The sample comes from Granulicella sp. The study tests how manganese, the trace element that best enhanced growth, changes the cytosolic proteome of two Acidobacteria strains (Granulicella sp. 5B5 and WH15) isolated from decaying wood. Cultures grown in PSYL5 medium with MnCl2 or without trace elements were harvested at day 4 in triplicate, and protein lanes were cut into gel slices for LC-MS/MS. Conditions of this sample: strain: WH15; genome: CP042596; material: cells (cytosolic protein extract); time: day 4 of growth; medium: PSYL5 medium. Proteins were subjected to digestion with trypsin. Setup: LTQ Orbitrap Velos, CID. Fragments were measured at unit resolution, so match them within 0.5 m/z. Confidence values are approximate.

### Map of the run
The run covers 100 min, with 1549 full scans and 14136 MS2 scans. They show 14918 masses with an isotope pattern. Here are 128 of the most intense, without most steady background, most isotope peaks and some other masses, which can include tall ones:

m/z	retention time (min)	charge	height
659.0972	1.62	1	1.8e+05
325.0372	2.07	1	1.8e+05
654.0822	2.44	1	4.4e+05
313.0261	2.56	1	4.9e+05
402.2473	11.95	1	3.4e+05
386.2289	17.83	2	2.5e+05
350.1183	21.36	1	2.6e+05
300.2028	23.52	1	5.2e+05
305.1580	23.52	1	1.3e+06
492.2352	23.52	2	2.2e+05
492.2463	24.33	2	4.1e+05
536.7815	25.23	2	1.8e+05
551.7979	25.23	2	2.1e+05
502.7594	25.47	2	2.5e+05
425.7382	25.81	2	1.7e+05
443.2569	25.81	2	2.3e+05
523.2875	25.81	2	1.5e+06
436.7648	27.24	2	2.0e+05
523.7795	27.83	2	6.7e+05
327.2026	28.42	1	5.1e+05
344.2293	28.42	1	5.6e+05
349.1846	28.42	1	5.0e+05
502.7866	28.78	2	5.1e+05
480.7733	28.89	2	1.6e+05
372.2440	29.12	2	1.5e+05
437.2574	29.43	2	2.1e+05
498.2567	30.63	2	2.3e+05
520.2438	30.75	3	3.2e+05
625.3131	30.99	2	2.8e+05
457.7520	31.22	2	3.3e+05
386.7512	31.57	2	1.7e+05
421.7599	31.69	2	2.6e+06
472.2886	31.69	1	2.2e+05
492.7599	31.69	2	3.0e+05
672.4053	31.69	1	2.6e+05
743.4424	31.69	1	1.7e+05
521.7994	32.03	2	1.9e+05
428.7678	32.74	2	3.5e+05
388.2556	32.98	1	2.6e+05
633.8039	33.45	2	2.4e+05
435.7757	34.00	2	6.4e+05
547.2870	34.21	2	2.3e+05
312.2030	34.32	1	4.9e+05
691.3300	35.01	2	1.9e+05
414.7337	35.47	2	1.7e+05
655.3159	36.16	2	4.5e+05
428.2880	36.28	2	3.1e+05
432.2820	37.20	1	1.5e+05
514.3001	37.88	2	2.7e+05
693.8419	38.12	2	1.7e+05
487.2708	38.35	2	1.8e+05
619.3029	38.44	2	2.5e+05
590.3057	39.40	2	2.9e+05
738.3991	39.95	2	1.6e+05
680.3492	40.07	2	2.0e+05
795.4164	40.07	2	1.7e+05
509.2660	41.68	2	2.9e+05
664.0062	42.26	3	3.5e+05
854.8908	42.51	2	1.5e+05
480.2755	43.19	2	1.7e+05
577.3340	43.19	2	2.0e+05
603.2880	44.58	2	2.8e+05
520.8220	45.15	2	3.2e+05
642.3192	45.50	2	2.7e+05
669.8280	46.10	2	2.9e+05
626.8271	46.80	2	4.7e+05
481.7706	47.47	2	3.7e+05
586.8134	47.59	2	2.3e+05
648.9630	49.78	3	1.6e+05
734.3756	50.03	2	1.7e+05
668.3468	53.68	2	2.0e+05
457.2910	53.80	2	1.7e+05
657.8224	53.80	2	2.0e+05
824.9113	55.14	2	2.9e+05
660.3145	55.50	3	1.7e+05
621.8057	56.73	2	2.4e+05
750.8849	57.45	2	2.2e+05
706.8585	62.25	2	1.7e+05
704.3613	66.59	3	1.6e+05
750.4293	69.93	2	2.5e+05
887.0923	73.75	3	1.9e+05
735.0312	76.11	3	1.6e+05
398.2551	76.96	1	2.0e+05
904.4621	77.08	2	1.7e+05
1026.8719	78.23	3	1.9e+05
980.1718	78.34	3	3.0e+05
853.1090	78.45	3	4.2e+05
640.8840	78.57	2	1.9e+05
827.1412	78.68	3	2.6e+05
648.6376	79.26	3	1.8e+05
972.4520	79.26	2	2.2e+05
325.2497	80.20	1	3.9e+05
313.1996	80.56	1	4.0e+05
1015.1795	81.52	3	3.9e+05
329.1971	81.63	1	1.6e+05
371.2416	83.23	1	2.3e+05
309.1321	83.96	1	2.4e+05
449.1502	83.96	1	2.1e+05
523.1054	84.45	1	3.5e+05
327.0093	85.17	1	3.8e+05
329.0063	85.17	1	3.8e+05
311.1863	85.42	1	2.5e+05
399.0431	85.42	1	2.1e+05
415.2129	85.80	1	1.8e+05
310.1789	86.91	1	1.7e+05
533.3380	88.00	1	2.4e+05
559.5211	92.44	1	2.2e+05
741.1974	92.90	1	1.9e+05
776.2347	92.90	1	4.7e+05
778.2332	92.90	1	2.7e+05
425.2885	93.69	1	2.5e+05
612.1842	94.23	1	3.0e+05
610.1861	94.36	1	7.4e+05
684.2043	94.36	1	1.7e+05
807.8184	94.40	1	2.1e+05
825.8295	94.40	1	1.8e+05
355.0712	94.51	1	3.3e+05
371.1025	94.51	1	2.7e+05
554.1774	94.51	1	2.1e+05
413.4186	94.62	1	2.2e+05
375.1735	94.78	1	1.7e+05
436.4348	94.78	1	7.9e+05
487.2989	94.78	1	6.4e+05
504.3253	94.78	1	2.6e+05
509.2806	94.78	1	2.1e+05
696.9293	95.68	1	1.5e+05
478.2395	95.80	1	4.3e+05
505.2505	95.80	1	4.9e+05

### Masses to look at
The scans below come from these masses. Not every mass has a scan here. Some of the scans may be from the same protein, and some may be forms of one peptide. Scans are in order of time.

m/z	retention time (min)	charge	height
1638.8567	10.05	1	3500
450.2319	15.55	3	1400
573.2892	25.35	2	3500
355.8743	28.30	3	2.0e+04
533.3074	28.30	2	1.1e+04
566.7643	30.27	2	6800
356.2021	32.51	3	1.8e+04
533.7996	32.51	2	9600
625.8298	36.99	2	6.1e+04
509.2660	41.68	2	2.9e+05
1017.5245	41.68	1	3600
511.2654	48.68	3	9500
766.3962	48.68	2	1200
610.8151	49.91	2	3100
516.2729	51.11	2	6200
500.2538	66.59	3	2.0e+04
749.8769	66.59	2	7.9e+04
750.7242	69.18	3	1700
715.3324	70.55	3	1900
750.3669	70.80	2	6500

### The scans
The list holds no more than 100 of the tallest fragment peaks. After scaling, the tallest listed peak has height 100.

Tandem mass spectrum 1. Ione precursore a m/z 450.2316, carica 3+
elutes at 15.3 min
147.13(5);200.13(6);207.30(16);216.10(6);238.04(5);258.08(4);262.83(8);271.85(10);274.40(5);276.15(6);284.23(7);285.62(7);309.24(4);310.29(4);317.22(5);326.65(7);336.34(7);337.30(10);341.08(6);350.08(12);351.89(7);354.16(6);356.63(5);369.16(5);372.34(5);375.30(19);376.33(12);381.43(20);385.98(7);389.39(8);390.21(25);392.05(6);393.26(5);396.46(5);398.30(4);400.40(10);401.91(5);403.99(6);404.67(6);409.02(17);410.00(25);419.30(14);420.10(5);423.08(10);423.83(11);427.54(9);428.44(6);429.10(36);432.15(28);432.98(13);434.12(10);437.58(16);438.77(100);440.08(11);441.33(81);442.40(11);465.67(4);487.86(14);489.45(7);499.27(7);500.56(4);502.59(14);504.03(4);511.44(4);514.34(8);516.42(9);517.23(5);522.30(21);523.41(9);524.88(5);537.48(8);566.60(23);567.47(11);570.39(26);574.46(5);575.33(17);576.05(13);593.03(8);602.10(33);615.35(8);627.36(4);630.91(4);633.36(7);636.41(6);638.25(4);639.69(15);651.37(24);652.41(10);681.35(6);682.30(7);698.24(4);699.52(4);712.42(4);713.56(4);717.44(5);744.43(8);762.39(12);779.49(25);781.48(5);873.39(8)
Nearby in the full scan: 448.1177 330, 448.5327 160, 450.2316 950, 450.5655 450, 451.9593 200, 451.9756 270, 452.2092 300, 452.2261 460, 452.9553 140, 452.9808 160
Assignment: AKQIEQEM[+15.9949]VEK [99%]
Source protein: DNA-directed RNA polymerase subunit beta (rpoB, A0A4Q0T5U3, Granulicella sibirica)
Peak assignments: b4 at 441.33 | b10(2+) at 602.10 | b5 at 570.39 | y6(2+) at 390.21 | y6 at 779.49 | y5 at 651.37 | y4 at 522.30 | y3 at 375.30 | y9(2+) at 575.33 | y10(2+) at 639.69 | b8(2+) at 487.86 | y6-NH3 at 762.39 | b6(2+) at 350.08 | b4 isotope at 442.40 | y5 isotope at 652.41 | y4 isotope at 523.41 | b10-H2O(2+) at 593.03 | b9(2+) at 537.48 | b2 at 200.13 | y2 at 276.15 | y1 at 147.13

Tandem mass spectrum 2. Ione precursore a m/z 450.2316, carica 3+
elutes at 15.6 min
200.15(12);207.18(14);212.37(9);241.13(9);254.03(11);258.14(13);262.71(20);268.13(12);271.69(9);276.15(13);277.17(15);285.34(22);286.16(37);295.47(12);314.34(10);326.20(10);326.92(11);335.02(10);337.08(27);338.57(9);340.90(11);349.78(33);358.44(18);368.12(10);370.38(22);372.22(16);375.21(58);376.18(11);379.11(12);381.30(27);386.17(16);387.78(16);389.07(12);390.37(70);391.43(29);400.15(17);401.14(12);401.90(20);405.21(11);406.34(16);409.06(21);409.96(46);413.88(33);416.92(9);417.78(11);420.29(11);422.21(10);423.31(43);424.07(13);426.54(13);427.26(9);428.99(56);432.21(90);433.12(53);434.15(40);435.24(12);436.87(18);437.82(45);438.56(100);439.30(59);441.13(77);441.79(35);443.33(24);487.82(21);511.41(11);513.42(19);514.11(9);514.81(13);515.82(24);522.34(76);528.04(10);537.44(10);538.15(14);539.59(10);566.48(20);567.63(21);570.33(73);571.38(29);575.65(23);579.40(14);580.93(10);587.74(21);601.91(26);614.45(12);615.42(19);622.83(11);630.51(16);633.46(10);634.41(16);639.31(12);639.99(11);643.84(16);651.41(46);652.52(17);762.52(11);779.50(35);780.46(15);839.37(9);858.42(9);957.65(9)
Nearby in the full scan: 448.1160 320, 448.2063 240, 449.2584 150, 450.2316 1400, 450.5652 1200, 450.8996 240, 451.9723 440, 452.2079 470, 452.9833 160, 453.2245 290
Same precursor as scan 1 and at about the same time. Recurring here: scan 1's b9(2+), b10(2+), y2, y3, y4, y5, y6 and y6(2+).
Assignment: AKQIEQEM[+15.9949]VEK [99%]
Source protein: DNA-directed RNA polymerase subunit beta (rpoB, A0A4Q0T5U3, Granulicella sibirica)
Peak assignments: b4 at 441.13 | y4 at 522.34 | b5 at 570.33 | y6(2+) at 390.37 | y3 at 375.21 | y5 at 651.41 | b4-H2O at 423.31 | b5(2+) at 286.16 | y6 at 779.50 | b6(2+) at 349.78 | b5 isotope at 571.38 | b10(2+) at 601.91 | b8(2+) at 487.82 | y5 isotope at 652.52 | y6 isotope at 780.46 | y2 at 276.15 | b2 at 200.15 | y3 isotope at 376.18 | y8(2+) at 511.41 | b9(2+) at 537.44 | y5(2+) at 326.20

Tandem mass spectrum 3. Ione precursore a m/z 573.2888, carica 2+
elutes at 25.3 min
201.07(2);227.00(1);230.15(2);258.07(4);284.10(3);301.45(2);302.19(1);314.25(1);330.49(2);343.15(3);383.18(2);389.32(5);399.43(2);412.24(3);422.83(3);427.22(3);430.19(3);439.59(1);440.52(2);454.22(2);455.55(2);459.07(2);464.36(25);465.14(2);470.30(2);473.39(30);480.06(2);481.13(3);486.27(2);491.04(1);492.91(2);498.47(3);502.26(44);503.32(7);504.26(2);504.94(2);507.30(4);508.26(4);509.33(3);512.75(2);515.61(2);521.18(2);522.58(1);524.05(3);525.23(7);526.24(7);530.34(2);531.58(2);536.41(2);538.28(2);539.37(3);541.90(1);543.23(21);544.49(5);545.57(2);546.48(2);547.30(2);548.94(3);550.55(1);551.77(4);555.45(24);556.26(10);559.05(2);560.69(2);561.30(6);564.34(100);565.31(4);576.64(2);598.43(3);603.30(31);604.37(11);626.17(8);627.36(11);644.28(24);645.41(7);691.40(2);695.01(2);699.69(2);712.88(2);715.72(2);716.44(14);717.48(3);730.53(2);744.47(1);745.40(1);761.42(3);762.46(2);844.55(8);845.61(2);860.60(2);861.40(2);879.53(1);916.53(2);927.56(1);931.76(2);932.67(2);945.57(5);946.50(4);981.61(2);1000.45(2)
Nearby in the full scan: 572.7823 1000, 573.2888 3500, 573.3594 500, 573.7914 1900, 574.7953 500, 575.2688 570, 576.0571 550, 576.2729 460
Assignment: GE[+14.0157]TQLTPEEK [90%]
Source protein: DNA-directed RNA polymerase subunit beta (rpoB, A0A4Q0T5U3, Granulicella sibirica)
Peak assignments: precursor-H2O(2+) at 564.34 | y4 at 502.26 | y5 at 603.30 | y8(2+) at 473.39 | y8-H2O(2+) at 464.36 | b6 at 644.28 | b5 at 543.23 | y6 at 716.44 | y5 isotope at 604.37 | b6-NH3 at 627.36 | b6-H2O at 626.17 | y7 at 844.55 | b5-NH3 at 526.24 | y4 isotope at 503.32 | b5-H2O at 525.23 | b6 isotope at 645.41 | y8 at 945.57 | y8 isotope at 946.50 | y2-H2O at 258.07 | y6 isotope at 717.48 | b4 at 430.19 | b4-H2O at 412.24 | b3-H2O at 284.10 | b2 at 201.07 | y7 isotope at 845.61

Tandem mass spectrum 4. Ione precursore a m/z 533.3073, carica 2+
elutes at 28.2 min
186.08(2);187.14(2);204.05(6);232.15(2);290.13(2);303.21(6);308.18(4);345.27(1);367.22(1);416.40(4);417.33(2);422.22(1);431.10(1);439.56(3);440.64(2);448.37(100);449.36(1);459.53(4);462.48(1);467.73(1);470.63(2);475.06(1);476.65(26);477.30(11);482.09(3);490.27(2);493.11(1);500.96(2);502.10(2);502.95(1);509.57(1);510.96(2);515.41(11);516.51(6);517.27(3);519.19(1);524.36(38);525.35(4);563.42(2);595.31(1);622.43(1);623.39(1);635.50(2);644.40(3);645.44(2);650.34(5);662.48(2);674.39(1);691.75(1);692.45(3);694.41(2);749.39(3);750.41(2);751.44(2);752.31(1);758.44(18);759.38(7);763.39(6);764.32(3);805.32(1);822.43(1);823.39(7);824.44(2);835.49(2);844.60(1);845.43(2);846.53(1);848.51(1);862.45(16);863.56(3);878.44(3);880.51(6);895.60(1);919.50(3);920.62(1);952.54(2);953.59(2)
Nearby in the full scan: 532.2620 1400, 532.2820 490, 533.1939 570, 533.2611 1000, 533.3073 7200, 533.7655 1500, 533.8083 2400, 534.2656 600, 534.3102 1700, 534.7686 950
Assignment: IGHNDILVGK [99%]
Source protein: DNA-directed RNA polymerase subunit beta (rpoB, A0A4Q0T5U3, Granulicella sibirica)
Peak assignments: y8(2+) at 448.37 | precursor-H2O(2+) at 524.36 | y9(2+) at 476.65 | y7 at 758.44 | b8 at 862.45 | y7 isotope at 759.38 | b7 at 763.39 | y3 at 303.21 | y2 at 204.05 | b6 at 650.34 | y4 at 416.40 | b3 at 308.18 | b8 isotope at 863.56 | b9 at 919.50 | b7 isotope at 764.32 | y6 at 644.40 | y8-NH3 at 878.44 | y2-H2O at 186.08 | y9 at 952.54 | b9 isotope at 920.62

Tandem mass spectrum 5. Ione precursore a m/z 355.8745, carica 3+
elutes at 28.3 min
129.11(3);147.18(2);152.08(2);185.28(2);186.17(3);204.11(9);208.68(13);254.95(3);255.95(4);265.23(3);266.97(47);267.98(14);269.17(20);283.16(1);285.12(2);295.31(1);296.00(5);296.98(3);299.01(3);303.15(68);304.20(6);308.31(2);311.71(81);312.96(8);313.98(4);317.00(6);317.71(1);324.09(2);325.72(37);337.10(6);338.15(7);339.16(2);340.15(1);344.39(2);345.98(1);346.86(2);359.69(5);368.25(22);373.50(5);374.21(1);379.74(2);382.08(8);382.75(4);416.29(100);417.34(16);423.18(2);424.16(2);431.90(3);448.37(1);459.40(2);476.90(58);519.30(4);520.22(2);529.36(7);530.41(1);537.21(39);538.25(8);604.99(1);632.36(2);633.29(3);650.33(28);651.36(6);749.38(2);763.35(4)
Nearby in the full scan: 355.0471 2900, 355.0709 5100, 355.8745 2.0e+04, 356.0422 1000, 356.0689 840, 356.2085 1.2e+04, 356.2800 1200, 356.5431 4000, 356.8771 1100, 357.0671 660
Same neutral mass as scan 4, in a different charge state and at about the same time. Shared peaks include scan 4's b6, b7, y2, y3, y4 and y9(2+).
Assignment: IGHNDILVGK [99%]
Source protein: DNA-directed RNA polymerase subunit beta (rpoB, A0A4Q0T5U3, Granulicella sibirica)
Peak assignments: y4 at 416.29 | y3 at 303.15 | y9(2+) at 476.90 | b5 at 537.21 | b6(2+) at 325.72 | b6 at 650.33 | b5(2+) at 269.17 | y4 isotope at 417.34 | y4(2+) at 208.68 | y2 at 204.11 | b5 isotope at 538.25 | b7(2+) at 382.08 | y5 at 529.36 | b6 isotope at 651.36 | b7 at 763.35 | y2-H2O at 186.17 | y1-H2O at 129.11 | b6-NH3 at 633.29 | y5(2+) at 265.23 | b8(2+) at 431.90 | y5 isotope at 530.41

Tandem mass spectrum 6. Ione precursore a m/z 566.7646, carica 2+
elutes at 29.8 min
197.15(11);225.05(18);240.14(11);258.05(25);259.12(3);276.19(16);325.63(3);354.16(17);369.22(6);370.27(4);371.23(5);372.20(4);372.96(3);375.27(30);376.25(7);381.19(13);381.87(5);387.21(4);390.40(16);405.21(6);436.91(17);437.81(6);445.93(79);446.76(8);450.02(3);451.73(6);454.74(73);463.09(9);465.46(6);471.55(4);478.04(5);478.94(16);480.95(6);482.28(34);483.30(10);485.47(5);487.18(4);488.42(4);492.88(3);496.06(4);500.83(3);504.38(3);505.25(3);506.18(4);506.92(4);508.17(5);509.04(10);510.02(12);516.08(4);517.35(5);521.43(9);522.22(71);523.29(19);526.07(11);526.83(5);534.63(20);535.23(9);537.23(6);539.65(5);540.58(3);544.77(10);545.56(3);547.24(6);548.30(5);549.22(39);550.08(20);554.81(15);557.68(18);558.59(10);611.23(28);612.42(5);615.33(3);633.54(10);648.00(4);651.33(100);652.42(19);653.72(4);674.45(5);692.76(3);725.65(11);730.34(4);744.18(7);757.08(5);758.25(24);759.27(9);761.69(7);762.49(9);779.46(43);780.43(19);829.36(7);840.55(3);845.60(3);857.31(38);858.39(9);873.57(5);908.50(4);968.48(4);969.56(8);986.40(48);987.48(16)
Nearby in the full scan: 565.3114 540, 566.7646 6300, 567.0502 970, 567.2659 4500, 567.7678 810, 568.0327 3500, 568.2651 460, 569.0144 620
Compared with scan 1, the neutral mass is about 216.16 Da lighter. The peaks in common include that scan's y2, y3, y4, y5, y6 and y6(2+). Moved by the same mass: that scan's b4 to 225.05 (b2 here), b5 to 354.16 (b3 here).
Assignment: [-17.0265]-QIEQEM[+15.9949]VEK [99%]
Source protein: DNA-directed RNA polymerase subunit beta (rpoB, A0A4Q0T5U3, Granulicella sibirica)
Peak assignments: y5 at 651.33 | y7(2+) at 454.74 | y4 at 522.22 | b8 at 986.40 | y6 at 779.46 | b7 at 857.31 | b4 at 482.28 | y3 at 375.27 | b5 at 611.23 | b6 at 758.25 | y6 isotope at 780.43 | y4 isotope at 523.29 | y5 isotope at 652.42 | b2 at 225.05 | precursor-H2O(2+) at 557.68 | b3 at 354.16 | y2 at 276.19 | y6(2+) at 390.40 | b8 isotope at 987.48 | a2 at 197.15 | b4 isotope at 483.30 | b7 isotope at 858.39 | b6 isotope at 759.27 | y3 isotope at 376.25 | a7 at 829.36 | b5 isotope at 612.42 | a6 at 730.34 | b8-H2O at 968.48

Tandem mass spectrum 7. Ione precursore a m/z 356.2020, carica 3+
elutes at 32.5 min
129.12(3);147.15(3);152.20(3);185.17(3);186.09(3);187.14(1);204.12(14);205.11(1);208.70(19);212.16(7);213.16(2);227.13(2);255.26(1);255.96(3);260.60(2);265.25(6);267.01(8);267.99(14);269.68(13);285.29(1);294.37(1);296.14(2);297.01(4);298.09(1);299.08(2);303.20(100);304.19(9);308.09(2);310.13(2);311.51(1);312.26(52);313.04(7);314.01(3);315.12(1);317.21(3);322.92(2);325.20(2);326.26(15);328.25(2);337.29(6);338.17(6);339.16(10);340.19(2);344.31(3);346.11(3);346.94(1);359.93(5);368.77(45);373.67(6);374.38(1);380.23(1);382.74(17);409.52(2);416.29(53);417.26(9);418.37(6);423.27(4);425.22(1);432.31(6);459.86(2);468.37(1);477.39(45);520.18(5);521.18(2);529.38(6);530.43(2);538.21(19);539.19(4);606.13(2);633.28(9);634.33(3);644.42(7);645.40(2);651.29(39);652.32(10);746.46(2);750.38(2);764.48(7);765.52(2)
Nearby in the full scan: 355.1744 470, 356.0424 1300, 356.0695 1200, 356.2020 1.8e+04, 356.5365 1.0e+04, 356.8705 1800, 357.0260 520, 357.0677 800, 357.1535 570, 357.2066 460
Relative to scan 5, the neutral mass is about 0.98 Da heavier. Recurring here: that scan's b8(2+), y2, y3, y4, y4(2+), y5, y5(2+) and y9(2+).
Assignment: IGHN[+0.9840]DILVGK [99%]
Source protein: DNA-directed RNA polymerase subunit beta (rpoB, A0A4Q0T5U3, Granulicella sibirica)
Peak assignments: y3 at 303.20 | y4 at 416.29 | y9(2+) at 477.39 | b6 at 651.29 | y4(2+) at 208.70 | b5 at 538.21 | b7(2+) at 382.74 | b6(2+) at 326.26 | y2 at 204.12 | b5(2+) at 269.68 | b6 isotope at 652.32 | b6-H2O at 633.28 | y4 isotope at 417.26 | b7 at 764.48 | y6 at 644.42 | y5(2+) at 265.25 | y5 at 529.38 | b8(2+) at 432.31 | b5-H2O at 520.18 | b5 isotope at 539.19 | y1-H2O at 129.12 | y1 at 147.15 | y2-H2O at 186.09 | y5 isotope at 530.43 | b7 isotope at 765.52 | y6 isotope at 645.40 | b5-H2O isotope at 521.18

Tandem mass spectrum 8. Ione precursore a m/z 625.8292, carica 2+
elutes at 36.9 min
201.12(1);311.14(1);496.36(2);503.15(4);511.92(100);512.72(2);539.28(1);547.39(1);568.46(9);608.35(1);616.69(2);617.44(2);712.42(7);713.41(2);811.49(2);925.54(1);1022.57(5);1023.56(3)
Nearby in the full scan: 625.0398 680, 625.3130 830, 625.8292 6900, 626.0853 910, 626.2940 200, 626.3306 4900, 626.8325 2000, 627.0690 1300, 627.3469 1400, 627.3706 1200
Assignment: DIPNVSEHALR [99%]
Source protein: DNA-directed RNA polymerase subunit beta (rpoB, A0A4Q0T5U3, Granulicella sibirica)
Peak assignments: y9(2+) at 511.92 | y10(2+) at 568.46 | y6 at 712.42 | y9 at 1022.57 | y9 isotope at 1023.56 | y7 at 811.49 | precursor-H2O(2+) at 616.69 | y6 isotope at 713.41 | y4 at 496.36 | b5 at 539.28 | y8 at 925.54 | a2 at 201.12

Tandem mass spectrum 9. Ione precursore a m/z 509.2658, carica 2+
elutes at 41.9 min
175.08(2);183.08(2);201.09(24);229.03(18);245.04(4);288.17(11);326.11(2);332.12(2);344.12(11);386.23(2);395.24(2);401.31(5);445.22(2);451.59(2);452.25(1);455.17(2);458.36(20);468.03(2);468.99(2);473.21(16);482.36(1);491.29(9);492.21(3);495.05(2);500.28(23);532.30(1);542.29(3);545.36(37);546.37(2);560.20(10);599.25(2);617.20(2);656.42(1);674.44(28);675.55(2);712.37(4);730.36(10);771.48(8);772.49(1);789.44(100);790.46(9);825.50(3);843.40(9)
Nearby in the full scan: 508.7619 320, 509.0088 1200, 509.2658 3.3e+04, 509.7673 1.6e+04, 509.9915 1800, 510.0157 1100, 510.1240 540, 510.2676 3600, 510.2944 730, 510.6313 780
Assignment: DLDESGIIR [99%]
Source protein: DNA-directed RNA polymerase subunit beta (rpoB, A0A4Q0T5U3, Granulicella sibirica)
Peak assignments: y7 at 789.44 | y5 at 545.36 | y6 at 674.44 | a2 at 201.09 | precursor-H2O(2+) at 500.28 | y4 at 458.36 | b2 at 229.03 | b4 at 473.21 | b3 at 344.12 | y2 at 288.17 | b5 at 560.20 | b7 at 730.36 | y7 isotope at 790.46 | b8 at 843.40 | y7-H2O at 771.48 | y3 at 401.31 | b7-H2O at 712.37 | b5-H2O at 542.29 | b8-H2O at 825.50 | b4-H2O at 455.17 | y1 at 175.08 | y7(2+) at 395.24 | a4 at 445.22 | y5 isotope at 546.37 | b3-H2O at 326.11 | b6-H2O at 599.25 | y6 isotope at 675.55 | y6-H2O at 656.42

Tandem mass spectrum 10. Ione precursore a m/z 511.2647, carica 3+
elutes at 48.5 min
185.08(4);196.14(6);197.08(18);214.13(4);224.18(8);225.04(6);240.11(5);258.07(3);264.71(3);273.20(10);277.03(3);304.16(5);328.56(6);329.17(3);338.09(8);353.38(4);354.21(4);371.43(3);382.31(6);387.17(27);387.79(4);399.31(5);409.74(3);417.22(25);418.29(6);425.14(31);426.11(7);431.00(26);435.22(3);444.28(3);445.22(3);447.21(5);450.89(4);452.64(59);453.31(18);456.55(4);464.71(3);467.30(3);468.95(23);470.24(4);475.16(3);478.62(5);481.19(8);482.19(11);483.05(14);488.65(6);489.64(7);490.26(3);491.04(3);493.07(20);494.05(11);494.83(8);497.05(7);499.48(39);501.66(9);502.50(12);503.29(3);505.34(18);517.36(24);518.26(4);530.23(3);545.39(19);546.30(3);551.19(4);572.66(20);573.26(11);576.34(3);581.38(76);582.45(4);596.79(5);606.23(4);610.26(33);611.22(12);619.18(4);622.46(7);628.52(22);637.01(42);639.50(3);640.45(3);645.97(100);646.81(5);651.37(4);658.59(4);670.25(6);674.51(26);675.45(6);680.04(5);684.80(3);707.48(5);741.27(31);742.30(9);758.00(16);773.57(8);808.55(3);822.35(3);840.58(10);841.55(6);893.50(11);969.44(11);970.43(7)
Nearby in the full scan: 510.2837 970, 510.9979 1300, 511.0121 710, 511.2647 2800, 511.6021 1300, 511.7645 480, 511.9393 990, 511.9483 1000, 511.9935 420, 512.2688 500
Assignment: QIEQEMVEKLER [99%]
Source protein: DNA-directed RNA polymerase subunit beta (rpoB, A0A4Q0T5U3, Granulicella sibirica)
Peak assignments: y10(2+) at 645.97 | y9(2+) at 581.38 | y7(2+) at 452.64 | y10-H2O(2+) at 637.01 | b4 at 499.48 | b5-H2O at 610.26 | y6(2+) at 387.17 | y5 at 674.51 | y10(3+) at 431.00 | y3 at 417.22 | y8(2+) at 517.36 | y11(3+) at 468.95 | b5 at 628.52 | y4 at 545.39 | precursor-H2O(3+) at 505.34 | b5-H2O isotope at 611.22 | b8-H2O at 969.44 | b7-H2O at 840.58 | y4(2+) at 273.20 | y6 at 773.57 | b8-H2O isotope at 970.43 | y5 isotope at 675.45 | y3 isotope at 418.29 | b7-H2O isotope at 841.55 | y4 isotope at 546.30

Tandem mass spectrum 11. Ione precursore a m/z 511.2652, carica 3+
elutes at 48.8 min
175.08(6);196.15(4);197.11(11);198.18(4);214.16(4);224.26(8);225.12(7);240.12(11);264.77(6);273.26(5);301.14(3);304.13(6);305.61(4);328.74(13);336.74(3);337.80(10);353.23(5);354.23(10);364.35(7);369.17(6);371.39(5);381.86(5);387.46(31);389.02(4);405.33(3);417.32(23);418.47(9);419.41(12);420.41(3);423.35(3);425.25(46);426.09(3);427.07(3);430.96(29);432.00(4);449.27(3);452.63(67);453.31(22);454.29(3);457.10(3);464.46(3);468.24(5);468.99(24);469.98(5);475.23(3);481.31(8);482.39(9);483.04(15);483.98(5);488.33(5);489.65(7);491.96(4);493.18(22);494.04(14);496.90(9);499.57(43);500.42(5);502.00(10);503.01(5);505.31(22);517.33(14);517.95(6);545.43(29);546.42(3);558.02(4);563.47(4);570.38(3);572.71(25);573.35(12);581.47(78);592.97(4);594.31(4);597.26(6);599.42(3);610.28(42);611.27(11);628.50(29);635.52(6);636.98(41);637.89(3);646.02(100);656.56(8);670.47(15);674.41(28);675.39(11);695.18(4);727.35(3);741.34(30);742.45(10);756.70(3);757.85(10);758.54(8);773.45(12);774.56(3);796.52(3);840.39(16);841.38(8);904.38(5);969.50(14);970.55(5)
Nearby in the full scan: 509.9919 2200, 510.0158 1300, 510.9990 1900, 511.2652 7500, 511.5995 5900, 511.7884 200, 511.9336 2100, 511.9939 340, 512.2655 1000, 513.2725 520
The same precursor as scan 10 and at about the same time. Shared peaks include scan 10's y6, y6(2+), y7(2+), y8(2+), y9(2+), y10(2+), y10(3+) and y11(3+).
Assignment: QIEQEMVEKLER [99%]
Source protein: DNA-directed RNA polymerase subunit beta (rpoB, A0A4Q0T5U3, Granulicella sibirica)
Peak assignments: y10(2+) at 646.02 | y9(2+) at 581.47 | y7(2+) at 452.63 | b5-H2O at 610.28 | y10-H2O(2+) at 636.98 | y6(2+) at 387.46 | y4 at 545.43 | y10(3+) at 430.96 | b5 at 628.50 | y5 at 674.41 | y11(3+) at 468.99 | y3 at 417.32 | precursor-H2O(3+) at 505.31 | b11-H2O(2+) at 670.47 | b8-H2O at 969.50 | y8(2+) at 517.33 | y6 at 773.45 | b5-H2O isotope at 611.27 | y5 isotope at 675.39 | b3-NH3 at 354.23 | y5(2+) at 337.80 | y3 isotope at 418.47 | b4-NH3 at 482.39 | b2-H2O at 224.26 | b4-H2O at 481.31 | b8-H2O isotope at 970.55 | b3-H2O at 353.23 | y6 isotope at 774.56 | y4 isotope at 546.42

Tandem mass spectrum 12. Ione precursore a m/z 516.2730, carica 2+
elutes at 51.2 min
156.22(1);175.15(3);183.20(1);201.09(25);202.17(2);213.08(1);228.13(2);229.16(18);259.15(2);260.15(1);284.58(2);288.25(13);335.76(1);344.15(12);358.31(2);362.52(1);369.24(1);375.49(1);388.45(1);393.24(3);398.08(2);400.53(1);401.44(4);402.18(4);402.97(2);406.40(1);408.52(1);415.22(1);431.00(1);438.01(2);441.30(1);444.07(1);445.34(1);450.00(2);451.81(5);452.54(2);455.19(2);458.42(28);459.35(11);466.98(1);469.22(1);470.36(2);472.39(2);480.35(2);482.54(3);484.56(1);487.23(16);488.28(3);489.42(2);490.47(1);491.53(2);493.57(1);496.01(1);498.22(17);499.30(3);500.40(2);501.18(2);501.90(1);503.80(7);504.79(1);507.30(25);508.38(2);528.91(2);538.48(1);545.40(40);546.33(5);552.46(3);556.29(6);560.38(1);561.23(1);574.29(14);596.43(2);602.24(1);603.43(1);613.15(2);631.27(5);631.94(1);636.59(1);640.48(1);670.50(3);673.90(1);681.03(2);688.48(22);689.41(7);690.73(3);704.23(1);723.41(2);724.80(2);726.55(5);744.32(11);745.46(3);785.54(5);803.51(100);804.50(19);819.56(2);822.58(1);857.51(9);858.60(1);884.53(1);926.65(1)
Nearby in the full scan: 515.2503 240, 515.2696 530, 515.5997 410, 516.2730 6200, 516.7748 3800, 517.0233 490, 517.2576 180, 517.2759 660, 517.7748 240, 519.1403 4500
Against scan 9, this peptide measures about 14.01 Da heavier. The peaks in common include that scan's b2, b3, y1, y2, y3, y4 and y5. Moved by the same mass: that scan's b4 to 487.23, b5 to 574.29, b7 to 744.32, b8 to 857.51, y6 to 688.48.
Assignment: DLDE[+14.0157]SGIIR [90%]
Source protein: DNA-directed RNA polymerase subunit beta (rpoB, A0A4Q0T5U3, Granulicella sibirica)
Peak assignments: y7 at 803.51 | y5 at 545.40 | y4 at 458.42 | a2 at 201.09 | precursor-H2O(2+) at 507.30 | y6 at 688.48 | y7 isotope at 804.50 | b2 at 229.16 | b4 at 487.23 | b5 at 574.29 | y2 at 288.25 | b3 at 344.15 | b7 at 744.32 | y4 isotope at 459.35 | b8 at 857.51 | y6 isotope at 689.41 | b5-H2O at 556.29 | y7-H2O at 785.54 | b6 at 631.27 | y3 at 401.44 | b4 isotope at 488.28 | y1 at 175.15 | b7 isotope at 745.46 | y6-H2O at 670.50 | b8 isotope at 858.60

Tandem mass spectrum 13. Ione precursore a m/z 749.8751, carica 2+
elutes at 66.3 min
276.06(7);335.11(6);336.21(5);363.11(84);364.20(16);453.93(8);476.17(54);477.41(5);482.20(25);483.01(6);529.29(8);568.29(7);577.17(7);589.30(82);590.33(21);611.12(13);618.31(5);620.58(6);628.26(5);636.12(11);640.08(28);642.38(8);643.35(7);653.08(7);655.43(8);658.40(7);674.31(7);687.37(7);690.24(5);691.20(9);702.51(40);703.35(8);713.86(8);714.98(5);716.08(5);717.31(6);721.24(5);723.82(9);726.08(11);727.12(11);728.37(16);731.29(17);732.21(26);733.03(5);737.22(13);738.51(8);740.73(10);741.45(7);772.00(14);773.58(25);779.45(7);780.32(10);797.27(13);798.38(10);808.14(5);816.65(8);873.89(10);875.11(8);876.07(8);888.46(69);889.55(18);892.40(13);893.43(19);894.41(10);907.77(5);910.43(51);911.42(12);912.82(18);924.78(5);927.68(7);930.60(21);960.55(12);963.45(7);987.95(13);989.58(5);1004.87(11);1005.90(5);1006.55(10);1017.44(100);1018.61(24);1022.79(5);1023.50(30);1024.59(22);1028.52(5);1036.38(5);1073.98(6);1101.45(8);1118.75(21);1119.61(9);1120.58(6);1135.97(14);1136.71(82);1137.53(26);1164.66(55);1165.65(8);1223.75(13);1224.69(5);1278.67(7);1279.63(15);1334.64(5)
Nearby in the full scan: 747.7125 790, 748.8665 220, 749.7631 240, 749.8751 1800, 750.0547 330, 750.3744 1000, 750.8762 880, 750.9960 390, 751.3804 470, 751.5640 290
Assignment: GYNFEDAILISEK [99%]
Source protein: DNA-directed RNA polymerase subunit beta (rpoB, A0A4Q0T5U3, Granulicella sibirica)
Peak assignments: y9 at 1017.44 | y3 at 363.11 | y5 at 589.30 | b10 at 1136.71 | y8 at 888.46 | y10 at 1164.66 | y4 at 476.17 | b8 at 910.43 | y6 at 702.51 | b9 at 1023.50 | y11(2+) at 640.08 | b10 isotope at 1137.53 | b4 at 482.20 | y7 at 773.58 | y9 isotope at 1018.61 | b9 isotope at 1024.59 | y5 isotope at 590.33 | b8-NH3 at 893.43 | y8 isotope at 889.55 | y3 isotope at 364.20 | b8-H2O at 892.40 | b7 at 797.27 | b5 at 611.12 | b11 at 1223.75 | b8 isotope at 911.42 | b9-NH3 at 1006.55 | b8-NH3 isotope at 894.41 | b7-NH3 at 780.32 | precursor-H2O(2+) at 740.73 | y10 isotope at 1165.65 | y6 isotope at 703.35 | b7-H2O at 779.45 | y2 at 276.06 | y11 at 1278.67 | b3 at 335.11 | b4 isotope at 483.01 | b12-H2O at 1334.64 | b11 isotope at 1224.69

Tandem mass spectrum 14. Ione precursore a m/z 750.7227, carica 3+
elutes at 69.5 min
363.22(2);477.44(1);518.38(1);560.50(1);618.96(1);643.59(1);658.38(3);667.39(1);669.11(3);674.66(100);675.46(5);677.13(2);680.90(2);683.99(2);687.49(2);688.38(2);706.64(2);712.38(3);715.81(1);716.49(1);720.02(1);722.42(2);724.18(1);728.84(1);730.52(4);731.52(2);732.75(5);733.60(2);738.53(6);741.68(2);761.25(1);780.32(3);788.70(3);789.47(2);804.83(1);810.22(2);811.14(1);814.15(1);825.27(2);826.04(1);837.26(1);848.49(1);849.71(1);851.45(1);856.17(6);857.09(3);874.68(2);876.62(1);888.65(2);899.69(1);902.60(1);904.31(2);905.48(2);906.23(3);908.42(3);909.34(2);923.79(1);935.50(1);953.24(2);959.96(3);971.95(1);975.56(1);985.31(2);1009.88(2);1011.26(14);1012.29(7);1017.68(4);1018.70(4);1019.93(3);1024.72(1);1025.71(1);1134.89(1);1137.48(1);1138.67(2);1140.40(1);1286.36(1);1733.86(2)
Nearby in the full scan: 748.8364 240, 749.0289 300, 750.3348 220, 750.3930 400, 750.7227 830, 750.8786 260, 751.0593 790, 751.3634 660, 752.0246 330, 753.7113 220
Assignment: DIPNVSEHALRDLDESGIIR with an M+1 precursor [60%]; DIPN[+0.9840]VSEHALRDLDESGIIR [10%]; something unlisted [30%]
Source protein: DNA-directed RNA polymerase subunit beta (rpoB, A0A4Q0T5U3, Granulicella sibirica), if the peptide is right
Peak assignments under the best match: b12(2+) or y18(3+) at 674.66 | y18(2+) at 1011.26 | y15(2+) at 856.17 | y9 at 1017.68 | y19(3+) at 712.38 | b14(2+) at 788.70

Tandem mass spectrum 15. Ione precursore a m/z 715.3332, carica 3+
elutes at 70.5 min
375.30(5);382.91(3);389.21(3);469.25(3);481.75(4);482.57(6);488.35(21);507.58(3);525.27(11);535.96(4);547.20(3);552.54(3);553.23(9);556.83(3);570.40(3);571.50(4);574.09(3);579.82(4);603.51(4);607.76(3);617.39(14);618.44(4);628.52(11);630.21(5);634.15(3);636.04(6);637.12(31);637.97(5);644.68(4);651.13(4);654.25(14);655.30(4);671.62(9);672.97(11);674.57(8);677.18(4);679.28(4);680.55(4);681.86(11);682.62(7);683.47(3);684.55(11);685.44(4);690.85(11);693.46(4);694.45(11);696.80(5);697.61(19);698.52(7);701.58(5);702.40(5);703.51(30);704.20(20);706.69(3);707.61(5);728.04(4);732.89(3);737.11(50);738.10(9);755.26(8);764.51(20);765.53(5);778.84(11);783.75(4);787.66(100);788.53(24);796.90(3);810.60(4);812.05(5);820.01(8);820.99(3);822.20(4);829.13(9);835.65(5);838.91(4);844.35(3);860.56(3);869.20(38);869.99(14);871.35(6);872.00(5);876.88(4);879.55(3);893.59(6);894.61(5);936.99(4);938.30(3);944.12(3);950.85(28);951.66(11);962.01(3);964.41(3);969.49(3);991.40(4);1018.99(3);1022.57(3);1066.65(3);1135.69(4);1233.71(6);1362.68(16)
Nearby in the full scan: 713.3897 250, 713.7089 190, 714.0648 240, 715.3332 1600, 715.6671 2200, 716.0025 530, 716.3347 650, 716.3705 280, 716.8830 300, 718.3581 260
Assignment: EDYYTSIHIEEFEIEAR [99%]
Source protein: DNA-directed RNA polymerase subunit beta (rpoB, A0A4Q0T5U3, Granulicella sibirica)
Peak assignments: y13(2+) at 787.66 | y12(2+) at 737.11 | y14(2+) at 869.20 | y10(2+) at 637.12 | y15(2+) at 950.85 | y4 at 488.35 | y6 or b12(2+) at 764.51 | b11-H2O at 1362.68 | b5-H2O at 654.25 | y5 at 617.39 | b11-H2O(2+) at 681.86 | b11(2+) at 690.85 | y11-H2O(2+) at 684.55 | b13(2+) at 829.13 | y7 at 893.59 | y3 at 375.30 | y9 at 1135.69 | y11(2+) at 693.46 | b5-H2O isotope at 655.30 | y5 isotope at 618.44 | y8 at 1022.57

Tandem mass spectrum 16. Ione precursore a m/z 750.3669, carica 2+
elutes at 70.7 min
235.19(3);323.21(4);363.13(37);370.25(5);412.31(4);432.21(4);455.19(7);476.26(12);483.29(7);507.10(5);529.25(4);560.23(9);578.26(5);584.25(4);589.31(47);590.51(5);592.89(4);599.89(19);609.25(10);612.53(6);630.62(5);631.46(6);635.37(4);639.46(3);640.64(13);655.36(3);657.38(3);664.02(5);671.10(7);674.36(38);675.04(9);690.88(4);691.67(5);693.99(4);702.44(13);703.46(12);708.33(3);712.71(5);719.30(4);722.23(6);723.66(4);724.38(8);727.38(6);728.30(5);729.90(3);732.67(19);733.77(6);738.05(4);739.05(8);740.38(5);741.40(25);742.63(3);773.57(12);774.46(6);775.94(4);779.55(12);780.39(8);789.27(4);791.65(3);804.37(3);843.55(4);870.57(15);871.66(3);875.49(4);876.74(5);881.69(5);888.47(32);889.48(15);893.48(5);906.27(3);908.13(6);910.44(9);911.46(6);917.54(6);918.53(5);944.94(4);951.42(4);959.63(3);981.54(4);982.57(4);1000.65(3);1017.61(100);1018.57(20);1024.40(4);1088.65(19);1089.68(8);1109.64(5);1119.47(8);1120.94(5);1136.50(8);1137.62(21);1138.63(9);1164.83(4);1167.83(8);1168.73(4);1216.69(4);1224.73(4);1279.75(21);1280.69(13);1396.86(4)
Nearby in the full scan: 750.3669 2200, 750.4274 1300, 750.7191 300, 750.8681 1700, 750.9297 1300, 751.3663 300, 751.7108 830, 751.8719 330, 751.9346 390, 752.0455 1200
Relative to scan 13, this peptide measures about 0.98 Da heavier. Shared peaks include scan 13's y3, y4, y5, y6, y7, y8 and y9.
Assignment: GYN[+0.9840]FEDAILISEK [98%]
Source protein: DNA-directed RNA polymerase subunit beta (rpoB, A0A4Q0T5U3, Granulicella sibirica)
Peak assignments: y9 at 1017.61 | y5 at 589.31 | y3 at 363.13 | y8 at 888.47 | precursor-H2O(2+) at 741.40 | y11 at 1279.75 | b10 at 1137.62 | y9 isotope at 1018.57 | y8 isotope at 889.48 | y8-H2O at 870.57 | y11 isotope at 1280.69 | y11(2+) at 640.64 | y6 at 702.44 | y4 at 476.26 | y7 at 773.57 | b10 isotope at 1138.63 | b10-H2O at 1119.47 | a4 at 455.19 | b4 at 483.29 | y7 isotope at 774.46 | b6 at 727.38 | b8-H2O at 893.48 | b11 at 1224.73 | b9 at 1024.40 | a5 at 584.25 | y8-H2O isotope at 871.66

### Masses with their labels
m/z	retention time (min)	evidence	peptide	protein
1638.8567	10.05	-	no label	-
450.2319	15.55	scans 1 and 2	AKQIEQEM[+15.9949]VEK	rpoB
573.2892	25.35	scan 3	GE[+14.0157]TQLTPEEK	rpoB
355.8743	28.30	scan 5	IGHNDILVGK	rpoB
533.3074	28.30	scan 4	IGHNDILVGK	rpoB
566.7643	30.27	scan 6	[-17.0265]-QIEQEM[+15.9949]VEK	rpoB
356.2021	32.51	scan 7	IGHN[+0.9840]DILVGK	rpoB
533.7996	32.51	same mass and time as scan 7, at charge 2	IGHN[+0.9840]DILVGK	rpoB
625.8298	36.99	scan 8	DIPNVSEHALR	rpoB
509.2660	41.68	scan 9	DLDESGIIR	rpoB
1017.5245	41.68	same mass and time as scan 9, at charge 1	DLDESGIIR	rpoB
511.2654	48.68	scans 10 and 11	QIEQEMVEKLER	rpoB
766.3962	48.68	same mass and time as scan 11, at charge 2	QIEQEMVEKLER	rpoB
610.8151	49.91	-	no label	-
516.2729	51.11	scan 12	DLDE[+14.0157]SGIIR	rpoB
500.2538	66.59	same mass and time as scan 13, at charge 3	GYNFEDAILISEK	rpoB
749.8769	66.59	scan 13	GYNFEDAILISEK	rpoB
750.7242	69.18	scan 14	DIPNVSEHALRDLDESGIIR with an M+1 precursor (uncertain)	rpoB, if the peptide is right
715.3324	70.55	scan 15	EDYYTSIHIEEFEIEAR	rpoB
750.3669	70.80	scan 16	GYN[+0.9840]FEDAILISEK	rpoB

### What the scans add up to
- Scans 1, 2, 3, 4, 5, 6, 7, 8, 9, 10, 11, 12, 13, 15 and 16: 9 peptides of DNA-directed RNA polymerase subunit beta (rpoB, A0A4Q0T5U3, Granulicella sibirica). These scans cover residues 923-935, 939-955, 967-986, 991-1000, 1005-1014 and 1059-1072 of its 1490 residues. Scan 14 may belong here too.